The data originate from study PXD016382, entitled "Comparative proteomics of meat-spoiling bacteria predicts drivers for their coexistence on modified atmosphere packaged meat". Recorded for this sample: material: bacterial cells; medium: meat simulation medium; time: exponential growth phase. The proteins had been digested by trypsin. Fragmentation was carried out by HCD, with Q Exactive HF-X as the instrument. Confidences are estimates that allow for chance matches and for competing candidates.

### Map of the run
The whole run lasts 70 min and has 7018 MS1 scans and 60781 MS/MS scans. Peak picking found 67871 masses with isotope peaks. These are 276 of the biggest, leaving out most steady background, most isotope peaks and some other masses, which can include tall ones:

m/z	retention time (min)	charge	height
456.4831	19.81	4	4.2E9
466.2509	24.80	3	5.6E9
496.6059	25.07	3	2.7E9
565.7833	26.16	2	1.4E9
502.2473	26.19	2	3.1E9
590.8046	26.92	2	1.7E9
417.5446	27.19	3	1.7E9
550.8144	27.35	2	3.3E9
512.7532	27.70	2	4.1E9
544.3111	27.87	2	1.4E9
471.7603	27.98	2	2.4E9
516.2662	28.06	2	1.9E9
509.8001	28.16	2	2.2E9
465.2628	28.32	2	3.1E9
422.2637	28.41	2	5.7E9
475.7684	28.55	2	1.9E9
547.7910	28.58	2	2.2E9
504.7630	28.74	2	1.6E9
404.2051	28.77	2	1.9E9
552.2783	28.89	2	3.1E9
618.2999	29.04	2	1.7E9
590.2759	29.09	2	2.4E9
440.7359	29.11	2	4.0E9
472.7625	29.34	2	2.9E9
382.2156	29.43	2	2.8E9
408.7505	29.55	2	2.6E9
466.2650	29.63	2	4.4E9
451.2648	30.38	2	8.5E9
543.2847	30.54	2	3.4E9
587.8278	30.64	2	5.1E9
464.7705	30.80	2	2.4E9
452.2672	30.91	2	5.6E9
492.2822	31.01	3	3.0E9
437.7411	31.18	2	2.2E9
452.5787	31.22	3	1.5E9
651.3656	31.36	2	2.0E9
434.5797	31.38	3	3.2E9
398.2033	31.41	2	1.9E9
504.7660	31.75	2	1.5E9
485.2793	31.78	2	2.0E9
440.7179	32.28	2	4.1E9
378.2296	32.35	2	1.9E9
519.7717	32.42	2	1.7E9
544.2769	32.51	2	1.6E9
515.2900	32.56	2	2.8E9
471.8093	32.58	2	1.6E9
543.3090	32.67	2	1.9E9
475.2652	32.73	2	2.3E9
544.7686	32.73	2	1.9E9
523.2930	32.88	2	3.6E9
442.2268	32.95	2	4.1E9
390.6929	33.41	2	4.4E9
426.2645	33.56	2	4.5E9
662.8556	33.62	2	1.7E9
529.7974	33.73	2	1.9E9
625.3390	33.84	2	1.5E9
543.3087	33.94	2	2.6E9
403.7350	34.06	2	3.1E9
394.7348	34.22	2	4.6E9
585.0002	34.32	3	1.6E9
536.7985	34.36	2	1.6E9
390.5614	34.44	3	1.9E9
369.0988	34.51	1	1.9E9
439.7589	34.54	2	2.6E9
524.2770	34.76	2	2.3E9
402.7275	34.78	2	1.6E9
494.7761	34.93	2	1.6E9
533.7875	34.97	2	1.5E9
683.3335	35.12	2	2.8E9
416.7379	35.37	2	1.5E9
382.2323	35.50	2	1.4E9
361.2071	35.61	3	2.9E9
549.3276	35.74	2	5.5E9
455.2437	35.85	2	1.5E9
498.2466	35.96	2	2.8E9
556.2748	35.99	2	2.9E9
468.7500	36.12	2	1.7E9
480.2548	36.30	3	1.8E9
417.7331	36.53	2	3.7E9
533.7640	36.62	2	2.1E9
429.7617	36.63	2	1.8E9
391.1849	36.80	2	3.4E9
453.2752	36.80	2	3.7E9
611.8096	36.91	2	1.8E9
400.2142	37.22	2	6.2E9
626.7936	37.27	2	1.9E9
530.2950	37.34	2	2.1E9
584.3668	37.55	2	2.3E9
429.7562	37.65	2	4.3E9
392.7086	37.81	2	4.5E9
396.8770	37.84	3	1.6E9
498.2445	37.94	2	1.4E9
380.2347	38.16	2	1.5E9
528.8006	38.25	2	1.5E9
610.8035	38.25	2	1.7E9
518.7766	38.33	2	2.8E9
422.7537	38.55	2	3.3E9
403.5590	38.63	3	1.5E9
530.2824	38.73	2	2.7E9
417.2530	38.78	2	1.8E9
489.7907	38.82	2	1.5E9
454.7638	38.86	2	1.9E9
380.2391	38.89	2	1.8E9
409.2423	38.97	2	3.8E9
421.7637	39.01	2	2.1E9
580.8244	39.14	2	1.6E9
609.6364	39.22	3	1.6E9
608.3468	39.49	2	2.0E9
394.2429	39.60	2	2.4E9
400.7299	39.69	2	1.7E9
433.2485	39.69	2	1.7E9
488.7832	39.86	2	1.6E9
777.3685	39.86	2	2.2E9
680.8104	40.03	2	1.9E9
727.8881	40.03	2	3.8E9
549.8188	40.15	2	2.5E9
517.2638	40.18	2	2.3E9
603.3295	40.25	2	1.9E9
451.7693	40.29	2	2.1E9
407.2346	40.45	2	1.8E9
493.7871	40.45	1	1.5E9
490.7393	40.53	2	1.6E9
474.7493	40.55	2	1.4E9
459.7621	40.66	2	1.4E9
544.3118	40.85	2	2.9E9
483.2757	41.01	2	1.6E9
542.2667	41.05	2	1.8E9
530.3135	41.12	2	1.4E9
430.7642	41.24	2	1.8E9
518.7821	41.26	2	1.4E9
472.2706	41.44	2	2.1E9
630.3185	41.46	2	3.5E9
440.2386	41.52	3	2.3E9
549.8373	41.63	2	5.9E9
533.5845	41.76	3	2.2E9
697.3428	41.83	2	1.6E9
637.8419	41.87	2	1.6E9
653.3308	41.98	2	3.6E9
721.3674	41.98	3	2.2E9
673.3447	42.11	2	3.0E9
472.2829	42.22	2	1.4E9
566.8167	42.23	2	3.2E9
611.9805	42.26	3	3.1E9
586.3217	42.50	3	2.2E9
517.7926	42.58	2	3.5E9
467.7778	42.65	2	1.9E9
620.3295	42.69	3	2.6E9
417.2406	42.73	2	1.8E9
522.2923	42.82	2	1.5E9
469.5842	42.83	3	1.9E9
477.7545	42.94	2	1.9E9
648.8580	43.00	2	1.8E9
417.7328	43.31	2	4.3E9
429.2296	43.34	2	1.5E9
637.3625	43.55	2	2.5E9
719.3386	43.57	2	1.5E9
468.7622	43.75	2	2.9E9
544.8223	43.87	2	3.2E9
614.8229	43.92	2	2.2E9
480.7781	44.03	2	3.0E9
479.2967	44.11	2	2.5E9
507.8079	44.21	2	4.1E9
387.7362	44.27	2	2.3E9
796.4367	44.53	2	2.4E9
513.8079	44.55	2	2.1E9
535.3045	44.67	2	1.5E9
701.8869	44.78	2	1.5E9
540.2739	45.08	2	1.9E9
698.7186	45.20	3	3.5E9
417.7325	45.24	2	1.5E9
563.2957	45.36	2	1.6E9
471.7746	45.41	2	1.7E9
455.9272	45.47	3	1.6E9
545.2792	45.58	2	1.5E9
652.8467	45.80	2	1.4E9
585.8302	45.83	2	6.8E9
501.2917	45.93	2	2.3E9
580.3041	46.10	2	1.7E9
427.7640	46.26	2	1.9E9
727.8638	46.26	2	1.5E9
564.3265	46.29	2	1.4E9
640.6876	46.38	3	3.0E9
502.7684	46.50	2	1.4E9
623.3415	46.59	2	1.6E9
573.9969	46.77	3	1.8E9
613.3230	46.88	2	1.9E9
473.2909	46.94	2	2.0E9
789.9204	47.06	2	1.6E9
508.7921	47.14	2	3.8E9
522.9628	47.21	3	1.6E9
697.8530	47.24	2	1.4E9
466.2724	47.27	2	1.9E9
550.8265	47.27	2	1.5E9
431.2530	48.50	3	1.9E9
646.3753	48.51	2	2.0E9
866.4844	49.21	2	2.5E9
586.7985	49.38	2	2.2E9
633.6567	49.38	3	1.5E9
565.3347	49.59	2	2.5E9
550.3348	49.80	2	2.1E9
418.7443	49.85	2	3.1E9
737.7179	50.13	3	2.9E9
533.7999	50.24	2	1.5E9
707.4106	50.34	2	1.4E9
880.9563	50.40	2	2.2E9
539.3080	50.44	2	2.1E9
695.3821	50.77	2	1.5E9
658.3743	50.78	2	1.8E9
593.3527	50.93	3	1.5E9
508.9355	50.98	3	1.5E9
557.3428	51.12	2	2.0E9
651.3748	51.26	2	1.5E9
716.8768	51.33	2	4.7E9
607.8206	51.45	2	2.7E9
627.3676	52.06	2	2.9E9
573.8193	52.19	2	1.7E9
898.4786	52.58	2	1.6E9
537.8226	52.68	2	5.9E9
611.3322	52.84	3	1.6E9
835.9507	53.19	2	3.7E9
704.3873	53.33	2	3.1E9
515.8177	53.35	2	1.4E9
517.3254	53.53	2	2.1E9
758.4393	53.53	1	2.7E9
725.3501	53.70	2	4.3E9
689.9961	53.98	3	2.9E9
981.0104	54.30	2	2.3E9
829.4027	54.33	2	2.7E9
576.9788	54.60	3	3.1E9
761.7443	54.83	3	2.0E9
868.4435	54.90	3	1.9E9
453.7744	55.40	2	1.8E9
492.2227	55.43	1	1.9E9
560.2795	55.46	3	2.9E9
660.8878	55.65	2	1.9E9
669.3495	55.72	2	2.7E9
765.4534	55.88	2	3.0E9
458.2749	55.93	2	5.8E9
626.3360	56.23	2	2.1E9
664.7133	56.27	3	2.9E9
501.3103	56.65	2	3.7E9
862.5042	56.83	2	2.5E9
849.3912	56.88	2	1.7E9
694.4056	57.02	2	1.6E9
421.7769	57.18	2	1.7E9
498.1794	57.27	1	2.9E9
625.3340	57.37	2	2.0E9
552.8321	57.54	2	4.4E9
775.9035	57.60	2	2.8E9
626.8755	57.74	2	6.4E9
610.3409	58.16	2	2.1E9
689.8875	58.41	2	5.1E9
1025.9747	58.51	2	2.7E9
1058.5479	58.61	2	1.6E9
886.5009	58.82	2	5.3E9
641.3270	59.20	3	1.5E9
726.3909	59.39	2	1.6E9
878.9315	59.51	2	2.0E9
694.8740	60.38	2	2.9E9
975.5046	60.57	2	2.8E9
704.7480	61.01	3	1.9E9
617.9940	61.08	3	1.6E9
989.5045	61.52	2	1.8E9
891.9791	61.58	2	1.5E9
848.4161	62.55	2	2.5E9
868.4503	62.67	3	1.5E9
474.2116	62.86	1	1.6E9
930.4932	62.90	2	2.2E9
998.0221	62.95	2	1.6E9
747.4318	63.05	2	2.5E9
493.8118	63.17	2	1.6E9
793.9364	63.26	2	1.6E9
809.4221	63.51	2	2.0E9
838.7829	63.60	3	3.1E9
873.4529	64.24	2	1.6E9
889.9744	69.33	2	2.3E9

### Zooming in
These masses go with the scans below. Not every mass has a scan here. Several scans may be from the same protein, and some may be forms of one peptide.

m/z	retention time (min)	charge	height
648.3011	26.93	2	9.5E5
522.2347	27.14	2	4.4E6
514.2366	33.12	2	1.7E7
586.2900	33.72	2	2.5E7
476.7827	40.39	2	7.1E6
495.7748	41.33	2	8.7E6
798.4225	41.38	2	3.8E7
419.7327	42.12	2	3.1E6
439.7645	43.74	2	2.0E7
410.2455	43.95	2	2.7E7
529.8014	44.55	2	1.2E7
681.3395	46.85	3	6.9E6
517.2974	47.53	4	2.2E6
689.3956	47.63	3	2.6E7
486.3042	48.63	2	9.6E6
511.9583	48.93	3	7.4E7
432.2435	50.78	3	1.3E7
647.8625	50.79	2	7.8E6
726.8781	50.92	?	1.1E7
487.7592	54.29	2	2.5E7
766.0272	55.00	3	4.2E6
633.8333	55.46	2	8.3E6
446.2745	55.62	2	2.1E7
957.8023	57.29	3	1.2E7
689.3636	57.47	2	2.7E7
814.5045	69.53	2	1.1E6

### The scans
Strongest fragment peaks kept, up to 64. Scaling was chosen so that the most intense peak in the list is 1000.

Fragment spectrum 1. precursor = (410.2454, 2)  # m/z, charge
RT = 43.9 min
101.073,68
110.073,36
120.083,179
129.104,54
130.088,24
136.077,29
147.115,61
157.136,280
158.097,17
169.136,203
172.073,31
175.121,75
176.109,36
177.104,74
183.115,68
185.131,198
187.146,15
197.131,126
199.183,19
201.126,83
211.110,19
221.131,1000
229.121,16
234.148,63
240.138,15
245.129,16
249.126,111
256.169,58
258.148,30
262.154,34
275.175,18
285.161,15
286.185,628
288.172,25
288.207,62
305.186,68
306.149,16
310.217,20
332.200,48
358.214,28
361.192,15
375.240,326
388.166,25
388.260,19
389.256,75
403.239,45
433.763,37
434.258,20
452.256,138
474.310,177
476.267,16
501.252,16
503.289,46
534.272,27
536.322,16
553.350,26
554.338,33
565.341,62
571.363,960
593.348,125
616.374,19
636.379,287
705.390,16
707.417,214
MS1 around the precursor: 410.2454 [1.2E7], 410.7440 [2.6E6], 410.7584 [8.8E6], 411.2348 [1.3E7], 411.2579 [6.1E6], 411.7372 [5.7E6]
Rank 1: TFPVLSR, 0.95
Marked peaks: Imm-F = 120.083 | y1-NH3 = 158.097 | int(PV-CO) = 169.136 | y1 = 175.121 | int(LS-H2O) = 183.115 | int(PV) = 197.131 | int(LS) = 201.126 | a2 = 221.131 | y2-NH3 = 245.129 | b2 = 249.126 | y2 = 262.154 | y5++ = 286.185 | int(PVL) = 310.217 | y3-NH3 = 358.214 | y3 = 375.240 | y4 = 474.310 | y5-H2O = 553.350 | y5-NH3 = 554.338 | y5 = 571.363
Apparently also in the isolation window: LAAIFASK (2+), giving y1 = 147.115 | b2 = 185.131 | y2 = 234.148 | b3 = 256.169 | y3 = 305.186 | y4 = 452.256 | y5 = 565.341 | y6 = 636.379 | y7 = 707.417

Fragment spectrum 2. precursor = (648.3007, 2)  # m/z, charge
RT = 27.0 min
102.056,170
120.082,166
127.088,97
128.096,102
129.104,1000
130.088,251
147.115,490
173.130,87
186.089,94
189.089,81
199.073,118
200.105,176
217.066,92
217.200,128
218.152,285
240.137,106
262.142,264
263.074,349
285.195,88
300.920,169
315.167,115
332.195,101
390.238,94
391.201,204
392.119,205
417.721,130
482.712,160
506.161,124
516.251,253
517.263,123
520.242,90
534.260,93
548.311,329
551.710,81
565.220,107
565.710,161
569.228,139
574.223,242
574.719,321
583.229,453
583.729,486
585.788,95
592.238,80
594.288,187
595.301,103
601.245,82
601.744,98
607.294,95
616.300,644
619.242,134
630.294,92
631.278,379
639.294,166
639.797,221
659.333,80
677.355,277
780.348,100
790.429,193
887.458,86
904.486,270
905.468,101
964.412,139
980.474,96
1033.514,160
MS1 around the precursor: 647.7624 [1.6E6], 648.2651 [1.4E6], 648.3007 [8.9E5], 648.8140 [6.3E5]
Rank 1: unidentified

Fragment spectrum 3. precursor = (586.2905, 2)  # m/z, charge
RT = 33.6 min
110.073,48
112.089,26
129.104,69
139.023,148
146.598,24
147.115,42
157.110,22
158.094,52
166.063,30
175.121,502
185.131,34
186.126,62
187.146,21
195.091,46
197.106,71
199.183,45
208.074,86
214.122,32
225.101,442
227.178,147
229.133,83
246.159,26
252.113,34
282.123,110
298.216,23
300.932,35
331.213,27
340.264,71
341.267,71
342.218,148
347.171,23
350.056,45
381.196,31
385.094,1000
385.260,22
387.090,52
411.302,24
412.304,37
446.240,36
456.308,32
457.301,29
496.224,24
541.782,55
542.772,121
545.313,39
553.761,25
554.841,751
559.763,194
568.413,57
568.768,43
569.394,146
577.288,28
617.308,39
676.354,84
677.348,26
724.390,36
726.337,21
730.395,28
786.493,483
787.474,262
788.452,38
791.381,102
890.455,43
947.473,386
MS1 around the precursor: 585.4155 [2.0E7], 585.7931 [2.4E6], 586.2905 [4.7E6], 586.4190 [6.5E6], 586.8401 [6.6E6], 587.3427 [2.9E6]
Rank 1: SHGVDMVVGDR, 0.99
Marked peaks: Imm-H = 110.073 | Imm-R-NH3 = 112.089 | y1-H2O = 157.110 | y1-NH3 = 158.094 | y1 = 175.121 | a2 = 197.106 | b2 = 225.101 | b3 = 282.123 | y3 = 347.171 | b4 = 381.196 | y4 = 446.240 | b5 = 496.224 | y10++ = 542.772 | y5 = 545.313 | p-H2O++ = 577.288 | y6 = 676.354 | b7 = 726.337 | y7 = 791.381 | y8 = 890.455 | y9 = 947.473

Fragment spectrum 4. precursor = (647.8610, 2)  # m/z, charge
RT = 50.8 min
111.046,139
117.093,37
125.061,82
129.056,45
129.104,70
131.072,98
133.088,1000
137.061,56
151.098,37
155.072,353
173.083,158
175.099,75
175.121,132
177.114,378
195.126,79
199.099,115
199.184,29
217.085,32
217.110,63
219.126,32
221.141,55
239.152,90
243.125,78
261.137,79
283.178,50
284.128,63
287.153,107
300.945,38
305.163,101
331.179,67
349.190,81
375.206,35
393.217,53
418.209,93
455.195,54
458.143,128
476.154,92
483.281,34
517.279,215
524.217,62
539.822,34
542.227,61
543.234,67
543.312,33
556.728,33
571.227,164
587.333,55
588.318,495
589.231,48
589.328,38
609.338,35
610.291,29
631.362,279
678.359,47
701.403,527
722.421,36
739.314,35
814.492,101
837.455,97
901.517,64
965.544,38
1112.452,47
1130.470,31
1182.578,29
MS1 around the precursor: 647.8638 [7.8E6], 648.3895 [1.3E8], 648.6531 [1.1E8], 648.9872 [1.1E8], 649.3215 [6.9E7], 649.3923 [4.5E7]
Rank 1: TDIKDILTGYR, 0.90
Marked peaks: y1 = 175.121 | b2 = 217.085 | b5++ = 287.153 | y8++ = 483.281 | y9++ = 539.822 | y10-H2O++ = 588.318 | y5 = 609.338 | y6 = 722.421 | y7 = 837.455 | y8 = 965.544

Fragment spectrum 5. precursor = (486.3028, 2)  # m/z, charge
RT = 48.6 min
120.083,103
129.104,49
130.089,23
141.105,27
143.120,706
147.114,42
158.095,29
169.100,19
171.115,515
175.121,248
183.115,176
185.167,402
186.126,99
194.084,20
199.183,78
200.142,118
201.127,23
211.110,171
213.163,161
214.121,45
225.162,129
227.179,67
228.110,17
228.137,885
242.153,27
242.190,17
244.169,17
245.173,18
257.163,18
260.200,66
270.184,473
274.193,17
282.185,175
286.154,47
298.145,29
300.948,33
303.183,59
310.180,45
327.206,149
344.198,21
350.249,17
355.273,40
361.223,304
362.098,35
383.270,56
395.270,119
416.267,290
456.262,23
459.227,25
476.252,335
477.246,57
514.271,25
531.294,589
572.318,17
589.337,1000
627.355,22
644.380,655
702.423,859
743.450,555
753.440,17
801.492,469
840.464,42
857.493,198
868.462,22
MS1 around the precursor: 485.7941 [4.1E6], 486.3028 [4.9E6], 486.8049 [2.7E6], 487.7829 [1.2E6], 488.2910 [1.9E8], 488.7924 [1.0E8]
Rank 1: GIVIIDSVR, 0.99
Marked peaks: a2 = 143.120 | y1-NH3 = 158.095 | b2 = 171.115 | y1 = 175.121 | int(IV-CO) = 185.167 | int(II-CO) = 199.183 | int(IV) = 213.163 | int(II) = 227.179 | a3 = 242.190 | y2-NH3 = 257.163 | b3 = 270.184 | y2 = 274.193 | y3-NH3 = 344.198 | a4 = 355.273 | y3 = 361.223 | b4 = 383.270 | y4-NH3 = 459.227 | y4 = 476.252 | y5 = 589.337 | y6 = 702.423 | y7 = 801.492
Apparently also in the isolation window: LNVLDLQR (2+), giving b2 = 228.137 | y2 = 303.183 | b3 = 327.206 | y3 = 416.267 | y4 = 531.294 | y5 = 644.380 | y6 = 743.450 | y7 = 857.493

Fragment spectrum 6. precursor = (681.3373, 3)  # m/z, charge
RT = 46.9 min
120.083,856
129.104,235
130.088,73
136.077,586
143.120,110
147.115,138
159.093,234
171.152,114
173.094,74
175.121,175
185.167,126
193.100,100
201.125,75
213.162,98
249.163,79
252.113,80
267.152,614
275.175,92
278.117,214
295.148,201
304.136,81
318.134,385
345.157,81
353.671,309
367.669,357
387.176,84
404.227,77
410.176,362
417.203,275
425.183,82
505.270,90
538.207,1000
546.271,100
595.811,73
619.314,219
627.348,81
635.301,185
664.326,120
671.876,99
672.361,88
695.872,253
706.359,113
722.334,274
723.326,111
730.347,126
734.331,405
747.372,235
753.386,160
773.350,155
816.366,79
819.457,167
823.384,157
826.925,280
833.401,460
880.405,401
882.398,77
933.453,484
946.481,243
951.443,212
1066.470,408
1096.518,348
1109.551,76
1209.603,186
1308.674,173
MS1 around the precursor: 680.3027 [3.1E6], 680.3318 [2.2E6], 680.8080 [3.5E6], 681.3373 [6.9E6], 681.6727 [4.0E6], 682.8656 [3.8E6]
Rank 1: NHGDNPVVIYWQNTEQK, 0.99
Marked peaks: y1-H2O = 129.104 | y1-NH3 = 130.088 | Imm-Y = 136.077 | y1 = 147.115 | Imm-W = 159.093 | int(VI-CO) = 185.167 | int(VI) = 213.162 | b2 = 252.113 | y2 = 275.175 | b6++ = 318.134 | b7++ = 367.669 | b8++ = 417.203 | y4 = 505.270 | b5 = 538.207 | b10-H2O++ = 546.271 | y5 = 619.314 | y6-NH3 = 730.347 | b7 = 734.331 | y6 = 747.372 | b8-NH3 = 816.366 | b8 = 833.401 | y7 = 933.453 | b9 = 946.481 | y8 = 1096.518 | b10 = 1109.551 | y9 = 1209.603 | y10 = 1308.674
Apparently also in the isolation window: FFDAGTSGGMSGAR (2+), giving y1 = 175.121 | b2 = 295.148 | b3 = 410.176 | y7 = 635.301 | y8 = 722.334 | y9 = 823.384 | y10 = 880.405 | y11 = 951.443 | y12 = 1066.470

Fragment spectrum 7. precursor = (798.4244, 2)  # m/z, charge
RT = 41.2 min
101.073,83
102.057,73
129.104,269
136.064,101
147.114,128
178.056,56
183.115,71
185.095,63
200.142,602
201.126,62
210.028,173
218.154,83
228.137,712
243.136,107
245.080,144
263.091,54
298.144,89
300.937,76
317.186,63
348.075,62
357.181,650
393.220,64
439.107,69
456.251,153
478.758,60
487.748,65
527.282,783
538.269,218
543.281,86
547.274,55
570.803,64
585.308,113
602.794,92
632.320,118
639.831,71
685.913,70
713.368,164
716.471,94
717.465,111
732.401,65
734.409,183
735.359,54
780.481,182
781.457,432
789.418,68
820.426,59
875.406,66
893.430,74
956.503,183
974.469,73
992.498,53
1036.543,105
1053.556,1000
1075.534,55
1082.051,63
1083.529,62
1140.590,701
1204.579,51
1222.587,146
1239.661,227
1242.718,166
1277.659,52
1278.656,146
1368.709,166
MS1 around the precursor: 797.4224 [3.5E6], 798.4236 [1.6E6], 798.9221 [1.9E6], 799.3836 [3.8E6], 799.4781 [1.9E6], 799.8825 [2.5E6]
Rank 1: NIEVSPPNINQSQR, 0.90
Marked peaks: Imm-Q = 101.073 | Imm-E = 102.057 | int(SP) = 185.095 | a2 = 200.142 | b2 = 228.137 | int(IE) = 243.136 | b3 = 357.181 | b4 = 456.251 | y8++ = 478.758 | y9++ = 527.282 | b5 = 543.281 | y10++ = 570.803 | y5 = 632.320 | p-H2O++ = 789.418 | y8 = 956.503 | y9 = 1053.556 | y10 = 1140.590 | y11 = 1239.661 | y12 = 1368.709

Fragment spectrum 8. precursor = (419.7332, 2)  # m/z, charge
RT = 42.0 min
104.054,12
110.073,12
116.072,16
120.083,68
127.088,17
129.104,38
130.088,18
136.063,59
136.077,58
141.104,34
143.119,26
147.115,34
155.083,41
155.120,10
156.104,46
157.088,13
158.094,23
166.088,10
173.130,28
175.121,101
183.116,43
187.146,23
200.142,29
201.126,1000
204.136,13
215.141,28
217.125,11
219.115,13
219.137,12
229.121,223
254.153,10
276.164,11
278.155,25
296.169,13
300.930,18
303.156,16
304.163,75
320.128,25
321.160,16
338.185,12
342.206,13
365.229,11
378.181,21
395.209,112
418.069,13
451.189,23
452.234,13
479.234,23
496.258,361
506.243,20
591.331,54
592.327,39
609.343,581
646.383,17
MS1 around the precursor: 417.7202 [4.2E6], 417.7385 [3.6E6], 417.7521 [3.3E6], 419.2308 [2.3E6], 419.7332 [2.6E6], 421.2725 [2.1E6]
Rank 1: DILTGYR via the M+1 peak, 0.99
Marked peaks: Imm-Y = 136.077 | y1-NH3 = 158.094 | y1 = 175.121 | int(LT-CO) = 187.146 | a2 = 201.126 | int(LT) = 215.141 | b2 = 229.121 | y5-H2O++ = 296.169 | y2-NH3 = 321.160 | y2 = 338.185 | b3 = 342.206 | y3-NH3 = 378.181 | y3 = 395.209 | y4-NH3 = 479.234 | y4 = 496.258 | y5-H2O = 591.331 | y5 = 609.343

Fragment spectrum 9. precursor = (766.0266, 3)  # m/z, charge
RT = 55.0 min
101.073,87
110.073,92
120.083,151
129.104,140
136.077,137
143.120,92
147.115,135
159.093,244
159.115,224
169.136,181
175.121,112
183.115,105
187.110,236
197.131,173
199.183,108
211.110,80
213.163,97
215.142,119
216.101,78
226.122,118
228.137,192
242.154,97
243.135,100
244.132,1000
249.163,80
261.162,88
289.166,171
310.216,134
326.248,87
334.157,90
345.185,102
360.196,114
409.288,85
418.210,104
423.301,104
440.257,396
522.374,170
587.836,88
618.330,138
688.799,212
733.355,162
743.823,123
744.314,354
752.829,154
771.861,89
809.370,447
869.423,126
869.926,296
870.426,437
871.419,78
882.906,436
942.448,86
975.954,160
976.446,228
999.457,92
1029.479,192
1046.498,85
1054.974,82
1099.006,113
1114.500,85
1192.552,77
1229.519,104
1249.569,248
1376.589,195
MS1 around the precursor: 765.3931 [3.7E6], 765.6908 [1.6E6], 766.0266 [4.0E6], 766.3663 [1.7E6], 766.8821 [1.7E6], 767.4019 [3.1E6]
Rank 1: VSGTWFLQFDDEHDTVENR via the M+1 peak, 0.99
Marked peaks: Imm-Q = 101.073 | Imm-H = 110.073 | Imm-F = 120.083 | Imm-W = 159.093 | a2 = 159.115 | y1 = 175.121 | b2 = 187.110 | b3-H2O = 226.122 | int(LQ) = 242.154 | b3 = 244.132 | int(FL) = 261.162 | y2 = 289.166 | int(WF) = 334.157 | b4 = 345.185 | y3 = 418.210 | y5 = 618.330 | y11++ = 688.799 | y6 = 733.355 | y12-H2O++ = 743.823 | y12-NH3++ = 744.314 | y12++ = 752.829 | y13++ = 809.370 | y14++ = 882.906 | y15++ = 975.954 | y8 = 999.457 | y17++ = 1054.974 | y9 = 1114.500 | y10 = 1229.519 | y11 = 1376.589

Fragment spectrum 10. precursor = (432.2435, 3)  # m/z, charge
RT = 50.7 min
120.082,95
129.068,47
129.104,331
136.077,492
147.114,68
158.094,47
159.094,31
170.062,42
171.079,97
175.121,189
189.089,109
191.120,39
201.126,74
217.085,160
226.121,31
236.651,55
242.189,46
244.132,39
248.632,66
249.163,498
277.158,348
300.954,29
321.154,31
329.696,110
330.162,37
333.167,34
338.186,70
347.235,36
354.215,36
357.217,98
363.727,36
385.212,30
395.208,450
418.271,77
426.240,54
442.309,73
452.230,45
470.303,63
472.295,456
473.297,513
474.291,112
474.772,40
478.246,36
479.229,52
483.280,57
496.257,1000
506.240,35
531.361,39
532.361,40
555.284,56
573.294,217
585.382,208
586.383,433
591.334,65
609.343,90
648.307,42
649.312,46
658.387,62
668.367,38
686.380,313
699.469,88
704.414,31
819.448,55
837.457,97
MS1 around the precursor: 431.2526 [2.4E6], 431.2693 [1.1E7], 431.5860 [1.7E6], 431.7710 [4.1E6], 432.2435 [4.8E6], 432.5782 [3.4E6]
Same neutral mass as scan 4, in a different charge state and at about the same time. Recurring here: that scan's b2, y1, y5, y7 and y8++.
Rank 1: TDIKDILTGYR, 0.99
Marked peaks: Imm-Y = 136.077 | y1-NH3 = 158.094 | y1 = 175.121 | a2 = 189.089 | b2 = 217.085 | int(IK) = 242.189 | int(KD) = 244.132 | y4++ = 248.632 | y2 = 338.186 | int(DIK) = 357.217 | y3 = 395.208 | p-H2O+++ = 426.240 | int(IKDI) = 470.303 | y4-H2O = 478.246 | y4-NH3 = 479.229 | y8++ = 483.280 | y4 = 496.257 | b5-H2O = 555.284 | b5 = 573.294 | y5-H2O = 591.334 | y5 = 609.343 | a6 = 658.387 | b6-H2O = 668.367 | b6 = 686.380 | y6-H2O = 704.414 | y7-H2O = 819.448 | y7 = 837.457

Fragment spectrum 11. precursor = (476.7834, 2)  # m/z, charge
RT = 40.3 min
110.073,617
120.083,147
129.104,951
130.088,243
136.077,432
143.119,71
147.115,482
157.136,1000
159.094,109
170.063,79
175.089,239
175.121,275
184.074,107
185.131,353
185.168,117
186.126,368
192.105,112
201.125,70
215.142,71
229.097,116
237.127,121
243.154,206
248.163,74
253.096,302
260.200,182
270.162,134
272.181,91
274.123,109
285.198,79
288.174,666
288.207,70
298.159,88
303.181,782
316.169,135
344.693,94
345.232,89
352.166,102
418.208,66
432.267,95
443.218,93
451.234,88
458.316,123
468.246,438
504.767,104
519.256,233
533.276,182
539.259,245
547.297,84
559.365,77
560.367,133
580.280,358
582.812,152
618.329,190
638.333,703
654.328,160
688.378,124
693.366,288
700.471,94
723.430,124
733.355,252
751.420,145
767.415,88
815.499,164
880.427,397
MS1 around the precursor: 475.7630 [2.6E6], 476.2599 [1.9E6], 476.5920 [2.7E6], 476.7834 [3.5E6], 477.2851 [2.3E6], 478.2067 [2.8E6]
Rank 1: HDVVEILK, 0.99
Marked peaks: Imm-H = 110.073 | y1-H2O = 129.104 | y1-NH3 = 130.088 | y1 = 147.115 | y4-NH3++ = 243.154 | b2 = 253.096 | y2 = 260.200 | b3 = 352.166 | int(DVVE) = 443.218 | b4 = 451.234 | b5 = 580.280 | b6 = 693.366 | y6 = 700.471 | y7 = 815.499

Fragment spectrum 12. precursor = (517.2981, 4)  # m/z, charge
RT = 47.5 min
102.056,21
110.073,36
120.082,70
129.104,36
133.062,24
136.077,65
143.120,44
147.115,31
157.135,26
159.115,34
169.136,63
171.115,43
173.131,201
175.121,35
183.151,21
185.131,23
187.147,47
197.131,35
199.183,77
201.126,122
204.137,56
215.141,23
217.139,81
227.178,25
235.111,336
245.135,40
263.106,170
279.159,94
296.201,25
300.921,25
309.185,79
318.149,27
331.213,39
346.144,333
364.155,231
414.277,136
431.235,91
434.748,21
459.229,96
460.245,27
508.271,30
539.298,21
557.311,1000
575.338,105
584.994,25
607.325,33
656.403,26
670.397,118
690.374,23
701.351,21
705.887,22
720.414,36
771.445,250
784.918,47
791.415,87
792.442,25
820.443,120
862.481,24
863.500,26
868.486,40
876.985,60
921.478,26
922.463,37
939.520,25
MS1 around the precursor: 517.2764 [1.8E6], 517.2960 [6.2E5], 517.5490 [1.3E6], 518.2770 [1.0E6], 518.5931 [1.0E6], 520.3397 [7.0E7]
Rank 1: LSIIANQIHHAPDLEPLGK, 0.99
Marked peaks: Imm-E = 102.056 | Imm-H = 110.073 | y1-H2O = 129.104 | y1 = 147.115 | y3++ = 159.115 | a2 = 173.131 | b2 = 201.126 | y2 = 204.137 | b3-H2O = 296.201 | y4 = 414.277 | y8++ = 434.748 | y16+++ = 584.994 | y11++ = 607.325 | y6 = 656.403 | b13++ = 705.887 | y14++ = 784.918 | y15++ = 820.443 | y8 = 868.486 | y16++ = 876.985 | y9 = 939.520
Apparently also in the isolation window: DFTIPEGVR (2+), giving y1 = 175.121 | b2 = 263.106 | y3 = 331.213 | b3 = 364.155 | y5 = 557.311 | y6 = 670.397 | y7 = 771.445

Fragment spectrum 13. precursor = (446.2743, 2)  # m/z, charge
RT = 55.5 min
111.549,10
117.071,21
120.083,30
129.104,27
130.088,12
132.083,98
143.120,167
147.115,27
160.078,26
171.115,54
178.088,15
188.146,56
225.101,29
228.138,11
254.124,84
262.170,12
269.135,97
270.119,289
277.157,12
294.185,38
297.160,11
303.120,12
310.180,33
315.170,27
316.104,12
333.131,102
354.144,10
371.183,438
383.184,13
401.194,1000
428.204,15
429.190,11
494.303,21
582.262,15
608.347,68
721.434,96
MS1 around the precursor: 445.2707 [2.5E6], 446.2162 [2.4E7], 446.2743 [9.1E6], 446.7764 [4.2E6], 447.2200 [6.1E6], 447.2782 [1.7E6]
Rank 1: GLINSLFK, 0.99
Marked peaks: Imm-F = 120.083 | y1-H2O = 129.104 | y1-NH3 = 130.088 | a2 = 143.120 | y1 = 147.115 | b2 = 171.115 | y2-NH3 = 277.157 | y2 = 294.185 | y4 = 494.303 | y5 = 608.347 | y6 = 721.434

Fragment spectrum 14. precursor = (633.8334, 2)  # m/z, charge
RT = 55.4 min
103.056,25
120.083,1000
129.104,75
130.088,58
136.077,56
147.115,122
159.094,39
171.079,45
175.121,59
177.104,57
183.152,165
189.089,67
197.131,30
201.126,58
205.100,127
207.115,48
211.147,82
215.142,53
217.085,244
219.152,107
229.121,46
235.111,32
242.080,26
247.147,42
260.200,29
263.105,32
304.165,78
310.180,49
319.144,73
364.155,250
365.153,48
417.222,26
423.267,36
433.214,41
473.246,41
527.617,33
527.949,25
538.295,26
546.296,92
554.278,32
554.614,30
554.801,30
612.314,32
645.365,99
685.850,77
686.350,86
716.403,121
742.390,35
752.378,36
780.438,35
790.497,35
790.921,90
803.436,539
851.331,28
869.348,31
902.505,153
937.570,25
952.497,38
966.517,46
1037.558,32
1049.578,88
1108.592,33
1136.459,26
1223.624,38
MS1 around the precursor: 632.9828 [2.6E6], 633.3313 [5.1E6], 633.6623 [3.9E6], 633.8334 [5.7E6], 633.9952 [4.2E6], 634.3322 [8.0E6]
Rank 1: TDFVSAVLEER via the M+1 peak, 0.99
Marked peaks: Imm-F = 120.083 | y1 = 175.121 | a2 = 189.089 | b2 = 217.085 | int(FV-CO) = 219.152 | int(DF-CO) = 235.111 | int(FV) = 247.147 | int(DF) = 263.105 | y2 = 304.165 | b3 = 364.155 | y3 = 433.214 | y4 = 546.296 | y5 = 645.365 | y6 = 716.403 | y7 = 803.436 | y8 = 902.505 | y9 = 1049.578

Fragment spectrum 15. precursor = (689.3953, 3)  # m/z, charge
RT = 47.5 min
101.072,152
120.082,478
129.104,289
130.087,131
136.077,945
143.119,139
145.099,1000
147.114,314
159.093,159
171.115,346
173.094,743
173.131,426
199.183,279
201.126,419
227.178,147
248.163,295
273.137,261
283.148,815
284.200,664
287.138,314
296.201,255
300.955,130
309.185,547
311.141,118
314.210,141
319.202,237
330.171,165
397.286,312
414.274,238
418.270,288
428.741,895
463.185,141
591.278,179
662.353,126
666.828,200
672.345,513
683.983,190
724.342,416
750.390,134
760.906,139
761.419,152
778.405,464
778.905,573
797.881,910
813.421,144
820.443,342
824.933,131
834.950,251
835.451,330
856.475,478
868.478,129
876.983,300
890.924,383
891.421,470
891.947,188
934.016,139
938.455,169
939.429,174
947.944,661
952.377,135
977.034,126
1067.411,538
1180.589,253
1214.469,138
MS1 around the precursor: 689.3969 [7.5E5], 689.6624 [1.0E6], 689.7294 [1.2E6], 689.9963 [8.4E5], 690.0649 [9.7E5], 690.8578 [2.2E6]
The same neutral mass as scan 12, at another charge and at about the same time. The peaks in common include scan 12's b2, y1, y4, y8, y15++ and y16++.
Rank 1: LSIIANQIHHAPDLEPLGK, 0.90
Marked peaks: Imm-Q = 101.072 | y1-H2O = 129.104 | y1-NH3 = 130.087 | y1 = 147.114 | a2 = 173.131 | b2 = 201.126 | b3-H2O = 296.201 | b3 = 314.210 | y4 = 414.274 | y15++ = 820.443 | y8 = 868.478 | y16++ = 876.983 | y18++ = 977.034

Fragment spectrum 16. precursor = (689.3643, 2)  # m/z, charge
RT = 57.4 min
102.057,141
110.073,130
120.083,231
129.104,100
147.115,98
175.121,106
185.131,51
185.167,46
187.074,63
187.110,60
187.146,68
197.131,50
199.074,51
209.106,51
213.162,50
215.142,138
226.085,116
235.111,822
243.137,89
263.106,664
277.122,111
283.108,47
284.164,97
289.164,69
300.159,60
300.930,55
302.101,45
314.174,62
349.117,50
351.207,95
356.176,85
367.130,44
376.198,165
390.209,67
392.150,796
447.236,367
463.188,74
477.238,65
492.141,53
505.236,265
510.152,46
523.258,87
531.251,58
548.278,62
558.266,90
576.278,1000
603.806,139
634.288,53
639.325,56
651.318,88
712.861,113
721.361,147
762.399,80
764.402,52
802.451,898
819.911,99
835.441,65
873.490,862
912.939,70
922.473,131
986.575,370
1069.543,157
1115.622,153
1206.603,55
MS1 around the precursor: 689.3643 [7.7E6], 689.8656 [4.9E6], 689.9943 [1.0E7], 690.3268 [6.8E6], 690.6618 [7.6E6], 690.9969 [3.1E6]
Rank 1: DFELALIEASNR, 0.99
Marked peaks: Imm-E = 102.057 | Imm-F = 120.083 | y1 = 175.121 | int(LA) = 185.131 | int(EL-CO) = 215.142 | a2 = 235.111 | int(EL) = 243.137 | b2 = 263.106 | int(FE) = 277.122 | y2 = 289.164 | int(ELA) = 314.174 | y3 = 376.198 | int(FEL) = 390.209 | b3 = 392.150 | y4 = 447.236 | a4 = 477.238 | b4 = 505.236 | b5-H2O = 558.266 | y5 = 576.278 | y7 = 802.451 | y8 = 873.490 | y9 = 986.575 | y10 = 1115.622

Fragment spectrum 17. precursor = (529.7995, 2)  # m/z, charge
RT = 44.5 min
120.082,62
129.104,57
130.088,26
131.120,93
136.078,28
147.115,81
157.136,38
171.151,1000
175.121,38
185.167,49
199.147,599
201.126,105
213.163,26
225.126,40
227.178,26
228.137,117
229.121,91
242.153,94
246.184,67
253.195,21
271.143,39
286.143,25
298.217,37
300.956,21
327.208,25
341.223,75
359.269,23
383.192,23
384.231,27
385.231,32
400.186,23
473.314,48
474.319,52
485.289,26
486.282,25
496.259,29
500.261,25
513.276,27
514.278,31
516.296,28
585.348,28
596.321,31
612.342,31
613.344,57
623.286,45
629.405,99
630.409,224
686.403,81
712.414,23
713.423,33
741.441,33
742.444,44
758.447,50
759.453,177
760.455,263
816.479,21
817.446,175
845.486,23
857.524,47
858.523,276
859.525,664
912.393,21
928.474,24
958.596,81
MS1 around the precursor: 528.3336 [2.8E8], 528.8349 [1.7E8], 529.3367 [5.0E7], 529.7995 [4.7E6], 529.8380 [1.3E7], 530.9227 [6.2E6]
Rank 1: LQMGLNNIR, 0.65
Marked peaks: y1 = 175.121 | b2-NH3 = 225.126 | b2 = 242.153 | y4 = 516.296 | y6 = 686.403 | y7 = 817.446 | y8-NH3 = 928.474

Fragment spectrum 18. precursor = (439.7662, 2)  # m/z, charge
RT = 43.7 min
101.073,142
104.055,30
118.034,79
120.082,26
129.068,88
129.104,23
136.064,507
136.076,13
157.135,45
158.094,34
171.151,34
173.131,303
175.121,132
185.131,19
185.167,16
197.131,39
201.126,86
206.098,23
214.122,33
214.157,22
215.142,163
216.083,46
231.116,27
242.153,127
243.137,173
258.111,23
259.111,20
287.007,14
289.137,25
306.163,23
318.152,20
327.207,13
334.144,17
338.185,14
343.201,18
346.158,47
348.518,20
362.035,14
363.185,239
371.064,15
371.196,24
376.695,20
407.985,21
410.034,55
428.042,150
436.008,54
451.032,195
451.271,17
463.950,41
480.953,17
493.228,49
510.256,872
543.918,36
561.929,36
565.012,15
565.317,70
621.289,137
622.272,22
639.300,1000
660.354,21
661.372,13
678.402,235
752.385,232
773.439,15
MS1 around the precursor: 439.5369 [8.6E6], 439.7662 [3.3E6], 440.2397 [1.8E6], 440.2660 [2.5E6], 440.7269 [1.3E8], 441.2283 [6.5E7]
Rank 1: TVLNLYR, 0.99
Marked peaks: Imm-Y = 136.076 | y1-NH3 = 158.094 | a2 = 173.131 | y1 = 175.121 | b2 = 201.126 | y2 = 338.185 | y3 = 451.271 | y4 = 565.317 | y5-NH3 = 661.372 | y5 = 678.402
Apparently also in the isolation window: GAIEFGMR (2+), giving b2 = 129.068 | b3 = 242.153 | y2 = 306.163 | y3 = 363.185 | b4 = 371.196 | y4 = 510.256 | y5 = 639.300 | y6 = 752.385

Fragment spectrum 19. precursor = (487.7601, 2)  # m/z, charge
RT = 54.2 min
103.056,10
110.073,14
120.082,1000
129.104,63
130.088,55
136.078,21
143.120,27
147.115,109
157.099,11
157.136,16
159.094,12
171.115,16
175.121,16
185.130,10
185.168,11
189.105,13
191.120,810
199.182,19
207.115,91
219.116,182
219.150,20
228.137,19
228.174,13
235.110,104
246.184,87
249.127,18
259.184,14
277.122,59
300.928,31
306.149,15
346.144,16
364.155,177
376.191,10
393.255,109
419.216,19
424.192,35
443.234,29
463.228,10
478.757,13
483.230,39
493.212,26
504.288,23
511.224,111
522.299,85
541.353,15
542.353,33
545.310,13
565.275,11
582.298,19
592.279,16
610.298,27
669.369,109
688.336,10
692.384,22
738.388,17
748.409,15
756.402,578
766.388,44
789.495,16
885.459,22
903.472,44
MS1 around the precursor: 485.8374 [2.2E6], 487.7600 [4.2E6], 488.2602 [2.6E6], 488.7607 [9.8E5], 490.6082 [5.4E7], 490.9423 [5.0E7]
Rank 1: AFSFEFVK, 0.99
Marked peaks: Imm-F = 120.082 | y1-H2O = 129.104 | y1-NH3 = 130.088 | y1 = 147.115 | a2 = 191.120 | int(FS-CO) = 207.115 | b2 = 219.116 | y2-H2O = 228.174 | int(FS) = 235.110 | y2 = 246.184 | int(FE-CO) = 249.127 | int(FE) = 277.122 | b3 = 306.149 | int(SFE-H2O) = 346.144 | int(SFE) = 364.155 | int(EFV) = 376.191 | y3 = 393.255 | int(FEF) = 424.192 | y7-H2O++ = 443.234 | p-H2O++ = 478.757 | y4-H2O = 504.288 | int(FSFE) = 511.224 | y4 = 522.299 | y5 = 669.369 | y6-H2O = 738.388 | y6 = 756.402 | y7-H2O = 885.459 | y7 = 903.472

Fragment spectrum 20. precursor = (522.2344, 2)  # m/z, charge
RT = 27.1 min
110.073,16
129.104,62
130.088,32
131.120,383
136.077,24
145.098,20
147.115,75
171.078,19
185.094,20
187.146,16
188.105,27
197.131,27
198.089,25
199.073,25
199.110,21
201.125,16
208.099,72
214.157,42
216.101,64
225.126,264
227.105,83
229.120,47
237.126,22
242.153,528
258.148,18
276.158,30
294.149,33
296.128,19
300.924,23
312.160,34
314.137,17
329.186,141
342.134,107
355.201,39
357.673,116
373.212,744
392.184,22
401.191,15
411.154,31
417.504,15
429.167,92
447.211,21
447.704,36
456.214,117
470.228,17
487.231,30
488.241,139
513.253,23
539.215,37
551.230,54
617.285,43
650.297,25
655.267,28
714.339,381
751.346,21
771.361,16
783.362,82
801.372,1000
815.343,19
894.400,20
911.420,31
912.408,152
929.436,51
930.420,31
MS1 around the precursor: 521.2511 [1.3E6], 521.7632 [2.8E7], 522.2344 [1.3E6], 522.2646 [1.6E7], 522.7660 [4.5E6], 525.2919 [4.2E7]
Rank 1: LDTYGDGM(ox)R, 0.85
Marked peaks: Imm-Y = 136.077 | a2 = 201.125 | b2 = 229.120 | b3-H2O = 312.160 | y5 = 551.230 | y7 = 815.343

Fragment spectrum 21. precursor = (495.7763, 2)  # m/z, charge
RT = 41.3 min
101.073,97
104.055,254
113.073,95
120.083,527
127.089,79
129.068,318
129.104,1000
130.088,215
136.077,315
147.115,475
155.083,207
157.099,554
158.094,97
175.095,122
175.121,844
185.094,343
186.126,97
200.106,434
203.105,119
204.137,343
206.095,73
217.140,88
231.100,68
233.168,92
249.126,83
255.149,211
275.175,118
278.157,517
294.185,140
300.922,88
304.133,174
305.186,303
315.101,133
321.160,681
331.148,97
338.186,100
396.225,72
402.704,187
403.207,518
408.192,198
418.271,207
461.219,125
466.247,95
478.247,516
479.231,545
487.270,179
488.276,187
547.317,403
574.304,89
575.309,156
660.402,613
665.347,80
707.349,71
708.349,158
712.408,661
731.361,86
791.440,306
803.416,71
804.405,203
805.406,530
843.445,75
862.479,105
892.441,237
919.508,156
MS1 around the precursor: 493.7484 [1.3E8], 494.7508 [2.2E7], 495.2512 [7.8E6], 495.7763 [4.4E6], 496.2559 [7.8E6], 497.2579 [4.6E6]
Rank 1: AGAMIEITGK, 0.99
Marked peaks: a2 = 101.073 | Imm-M = 104.055 | b2 = 129.068 | y1-H2O = 129.104 | y1-NH3 = 130.088 | y1 = 147.115 | y2-H2O = 186.126 | b3 = 200.106 | y2 = 204.137 | y3 = 305.186 | b4 = 331.148 | y7++ = 396.225 | y4 = 418.271 | y5 = 547.317 | y6 = 660.402 | y7 = 791.440 | y8 = 862.479 | y9 = 919.508

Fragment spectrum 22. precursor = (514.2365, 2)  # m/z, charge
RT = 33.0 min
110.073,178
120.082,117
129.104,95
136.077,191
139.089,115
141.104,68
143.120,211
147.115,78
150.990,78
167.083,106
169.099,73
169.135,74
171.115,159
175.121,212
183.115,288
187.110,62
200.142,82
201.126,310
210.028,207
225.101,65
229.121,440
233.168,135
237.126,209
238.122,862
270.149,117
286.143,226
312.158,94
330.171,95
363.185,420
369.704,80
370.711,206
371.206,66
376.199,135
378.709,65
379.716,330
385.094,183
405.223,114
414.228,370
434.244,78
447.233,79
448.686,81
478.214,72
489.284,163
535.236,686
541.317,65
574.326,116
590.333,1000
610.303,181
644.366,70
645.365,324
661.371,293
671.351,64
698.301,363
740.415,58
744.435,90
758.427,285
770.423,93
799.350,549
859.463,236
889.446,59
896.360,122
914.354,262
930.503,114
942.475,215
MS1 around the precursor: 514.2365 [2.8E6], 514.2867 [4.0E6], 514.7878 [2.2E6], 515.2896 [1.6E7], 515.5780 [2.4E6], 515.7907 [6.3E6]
Relative to scan 20, this peptide measures about 16.00 Da lighter. Shared peaks include scan 20's b2. Moved by the same mass: scan 20's y5 to 535.236, y7 to 799.350.
Rank 1: LDTYGDGMR, 0.99
Marked peaks: Imm-Y = 136.077 | y1 = 175.121 | a2 = 201.126 | b2 = 229.121 | b3-H2O = 312.158 | b3 = 330.171 | y3 = 363.185 | y8-H2O++ = 448.686 | y4 = 478.214 | y5 = 535.236 | y6 = 698.301 | y7 = 799.350 | y8-H2O = 896.360

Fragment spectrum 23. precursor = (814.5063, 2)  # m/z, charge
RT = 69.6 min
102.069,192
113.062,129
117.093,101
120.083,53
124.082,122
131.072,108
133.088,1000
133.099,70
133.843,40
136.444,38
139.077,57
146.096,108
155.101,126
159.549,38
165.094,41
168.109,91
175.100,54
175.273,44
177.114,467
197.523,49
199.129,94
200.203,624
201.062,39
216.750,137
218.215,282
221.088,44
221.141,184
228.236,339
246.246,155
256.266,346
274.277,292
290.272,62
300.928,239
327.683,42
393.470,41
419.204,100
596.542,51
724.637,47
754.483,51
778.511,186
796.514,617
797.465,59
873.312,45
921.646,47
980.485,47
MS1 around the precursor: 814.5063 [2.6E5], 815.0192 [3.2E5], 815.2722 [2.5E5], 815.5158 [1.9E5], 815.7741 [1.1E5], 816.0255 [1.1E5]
Rank 1: no reliable match

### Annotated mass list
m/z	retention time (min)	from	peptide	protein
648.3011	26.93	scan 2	unlabelled	-
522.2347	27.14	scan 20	LDTYGDGM(ox)R	Glycosyltransferase (A0A9Q3XSP4)
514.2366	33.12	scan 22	LDTYGDGMR	Glycosyltransferase (A0A9Q3XSP4)
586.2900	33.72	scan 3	SHGVDMVVGDR	Glycosyltransferase (A0A9Q3XSP4)
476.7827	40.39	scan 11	HDVVEILK	DNA polymerase III subunit alpha (A0AB35G178)
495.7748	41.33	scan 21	AGAMIEITGK	DNA polymerase III subunit alpha (A0AB35G178)
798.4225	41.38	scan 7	NIEVSPPNINQSQR	DNA polymerase III subunit alpha (A0AB35G178)
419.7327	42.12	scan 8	DILTGYR via the M+1 peak	Glycosyltransferase (A0A9Q3XSP4)
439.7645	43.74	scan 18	TVLNLYR	Glycosyltransferase (A0A9Q3XSP4)
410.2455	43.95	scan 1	TFPVLSR	Glycosyltransferase (A0A9Q3XSP4)
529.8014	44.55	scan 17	LQMGLNNIR (uncertain)	DNA polymerase III subunit alpha (A0AB35G178), if the peptide is right
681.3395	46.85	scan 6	NHGDNPVVIYWQNTEQK	DNA polymerase III subunit alpha (A0AB35G178)
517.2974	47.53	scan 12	LSIIANQIHHAPDLEPLGK	DNA polymerase III subunit alpha (A0AB35G178)
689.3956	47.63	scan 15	LSIIANQIHHAPDLEPLGK	DNA polymerase III subunit alpha (A0AB35G178)
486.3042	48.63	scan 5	GIVIIDSVR	DNA polymerase III subunit alpha (A0AB35G178)
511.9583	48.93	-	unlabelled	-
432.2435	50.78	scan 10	TDIKDILTGYR	Glycosyltransferase (A0A9Q3XSP4)
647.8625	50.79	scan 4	TDIKDILTGYR	Glycosyltransferase (A0A9Q3XSP4)
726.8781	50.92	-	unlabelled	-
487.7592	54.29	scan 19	AFSFEFVK	Glycosyltransferase (A0A9Q3XSP4)
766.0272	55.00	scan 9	VSGTWFLQFDDEHDTVENR via the M+1 peak	DNA polymerase III subunit alpha (A0AB35G178)
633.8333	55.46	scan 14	TDFVSAVLEER via the M+1 peak	DNA polymerase III subunit alpha (A0AB35G178)
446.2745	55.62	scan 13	GLINSLFK	Glycosyltransferase (A0A9Q3XSP4)
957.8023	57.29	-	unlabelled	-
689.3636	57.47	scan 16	DFELALIEASNR	Glycosyltransferase (A0A9Q3XSP4)
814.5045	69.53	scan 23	unlabelled	-

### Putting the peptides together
- Scans 1, 3, 4, 8, 10, 13, 16, 18, 19, 20 and 22: 9 peptides of Glycosyltransferase (KIJ12_01460, A0A9Q3XSP4). These scans cover residues 105-115, 138-171, 208-216, 220-226 and 299-310 of its 316 residues.
- Scans 5, 6, 7, 9, 11, 12, 14, 15 and 21: 8 peptides of DNA polymerase III subunit alpha (KII88_07805, A0AB35G178). These scans cover residues 786-799, 820-830, 953-961, 1001-1010, 1018-1063 and 1065-1081 of its 1115 residues. Scan 17 may belong here too.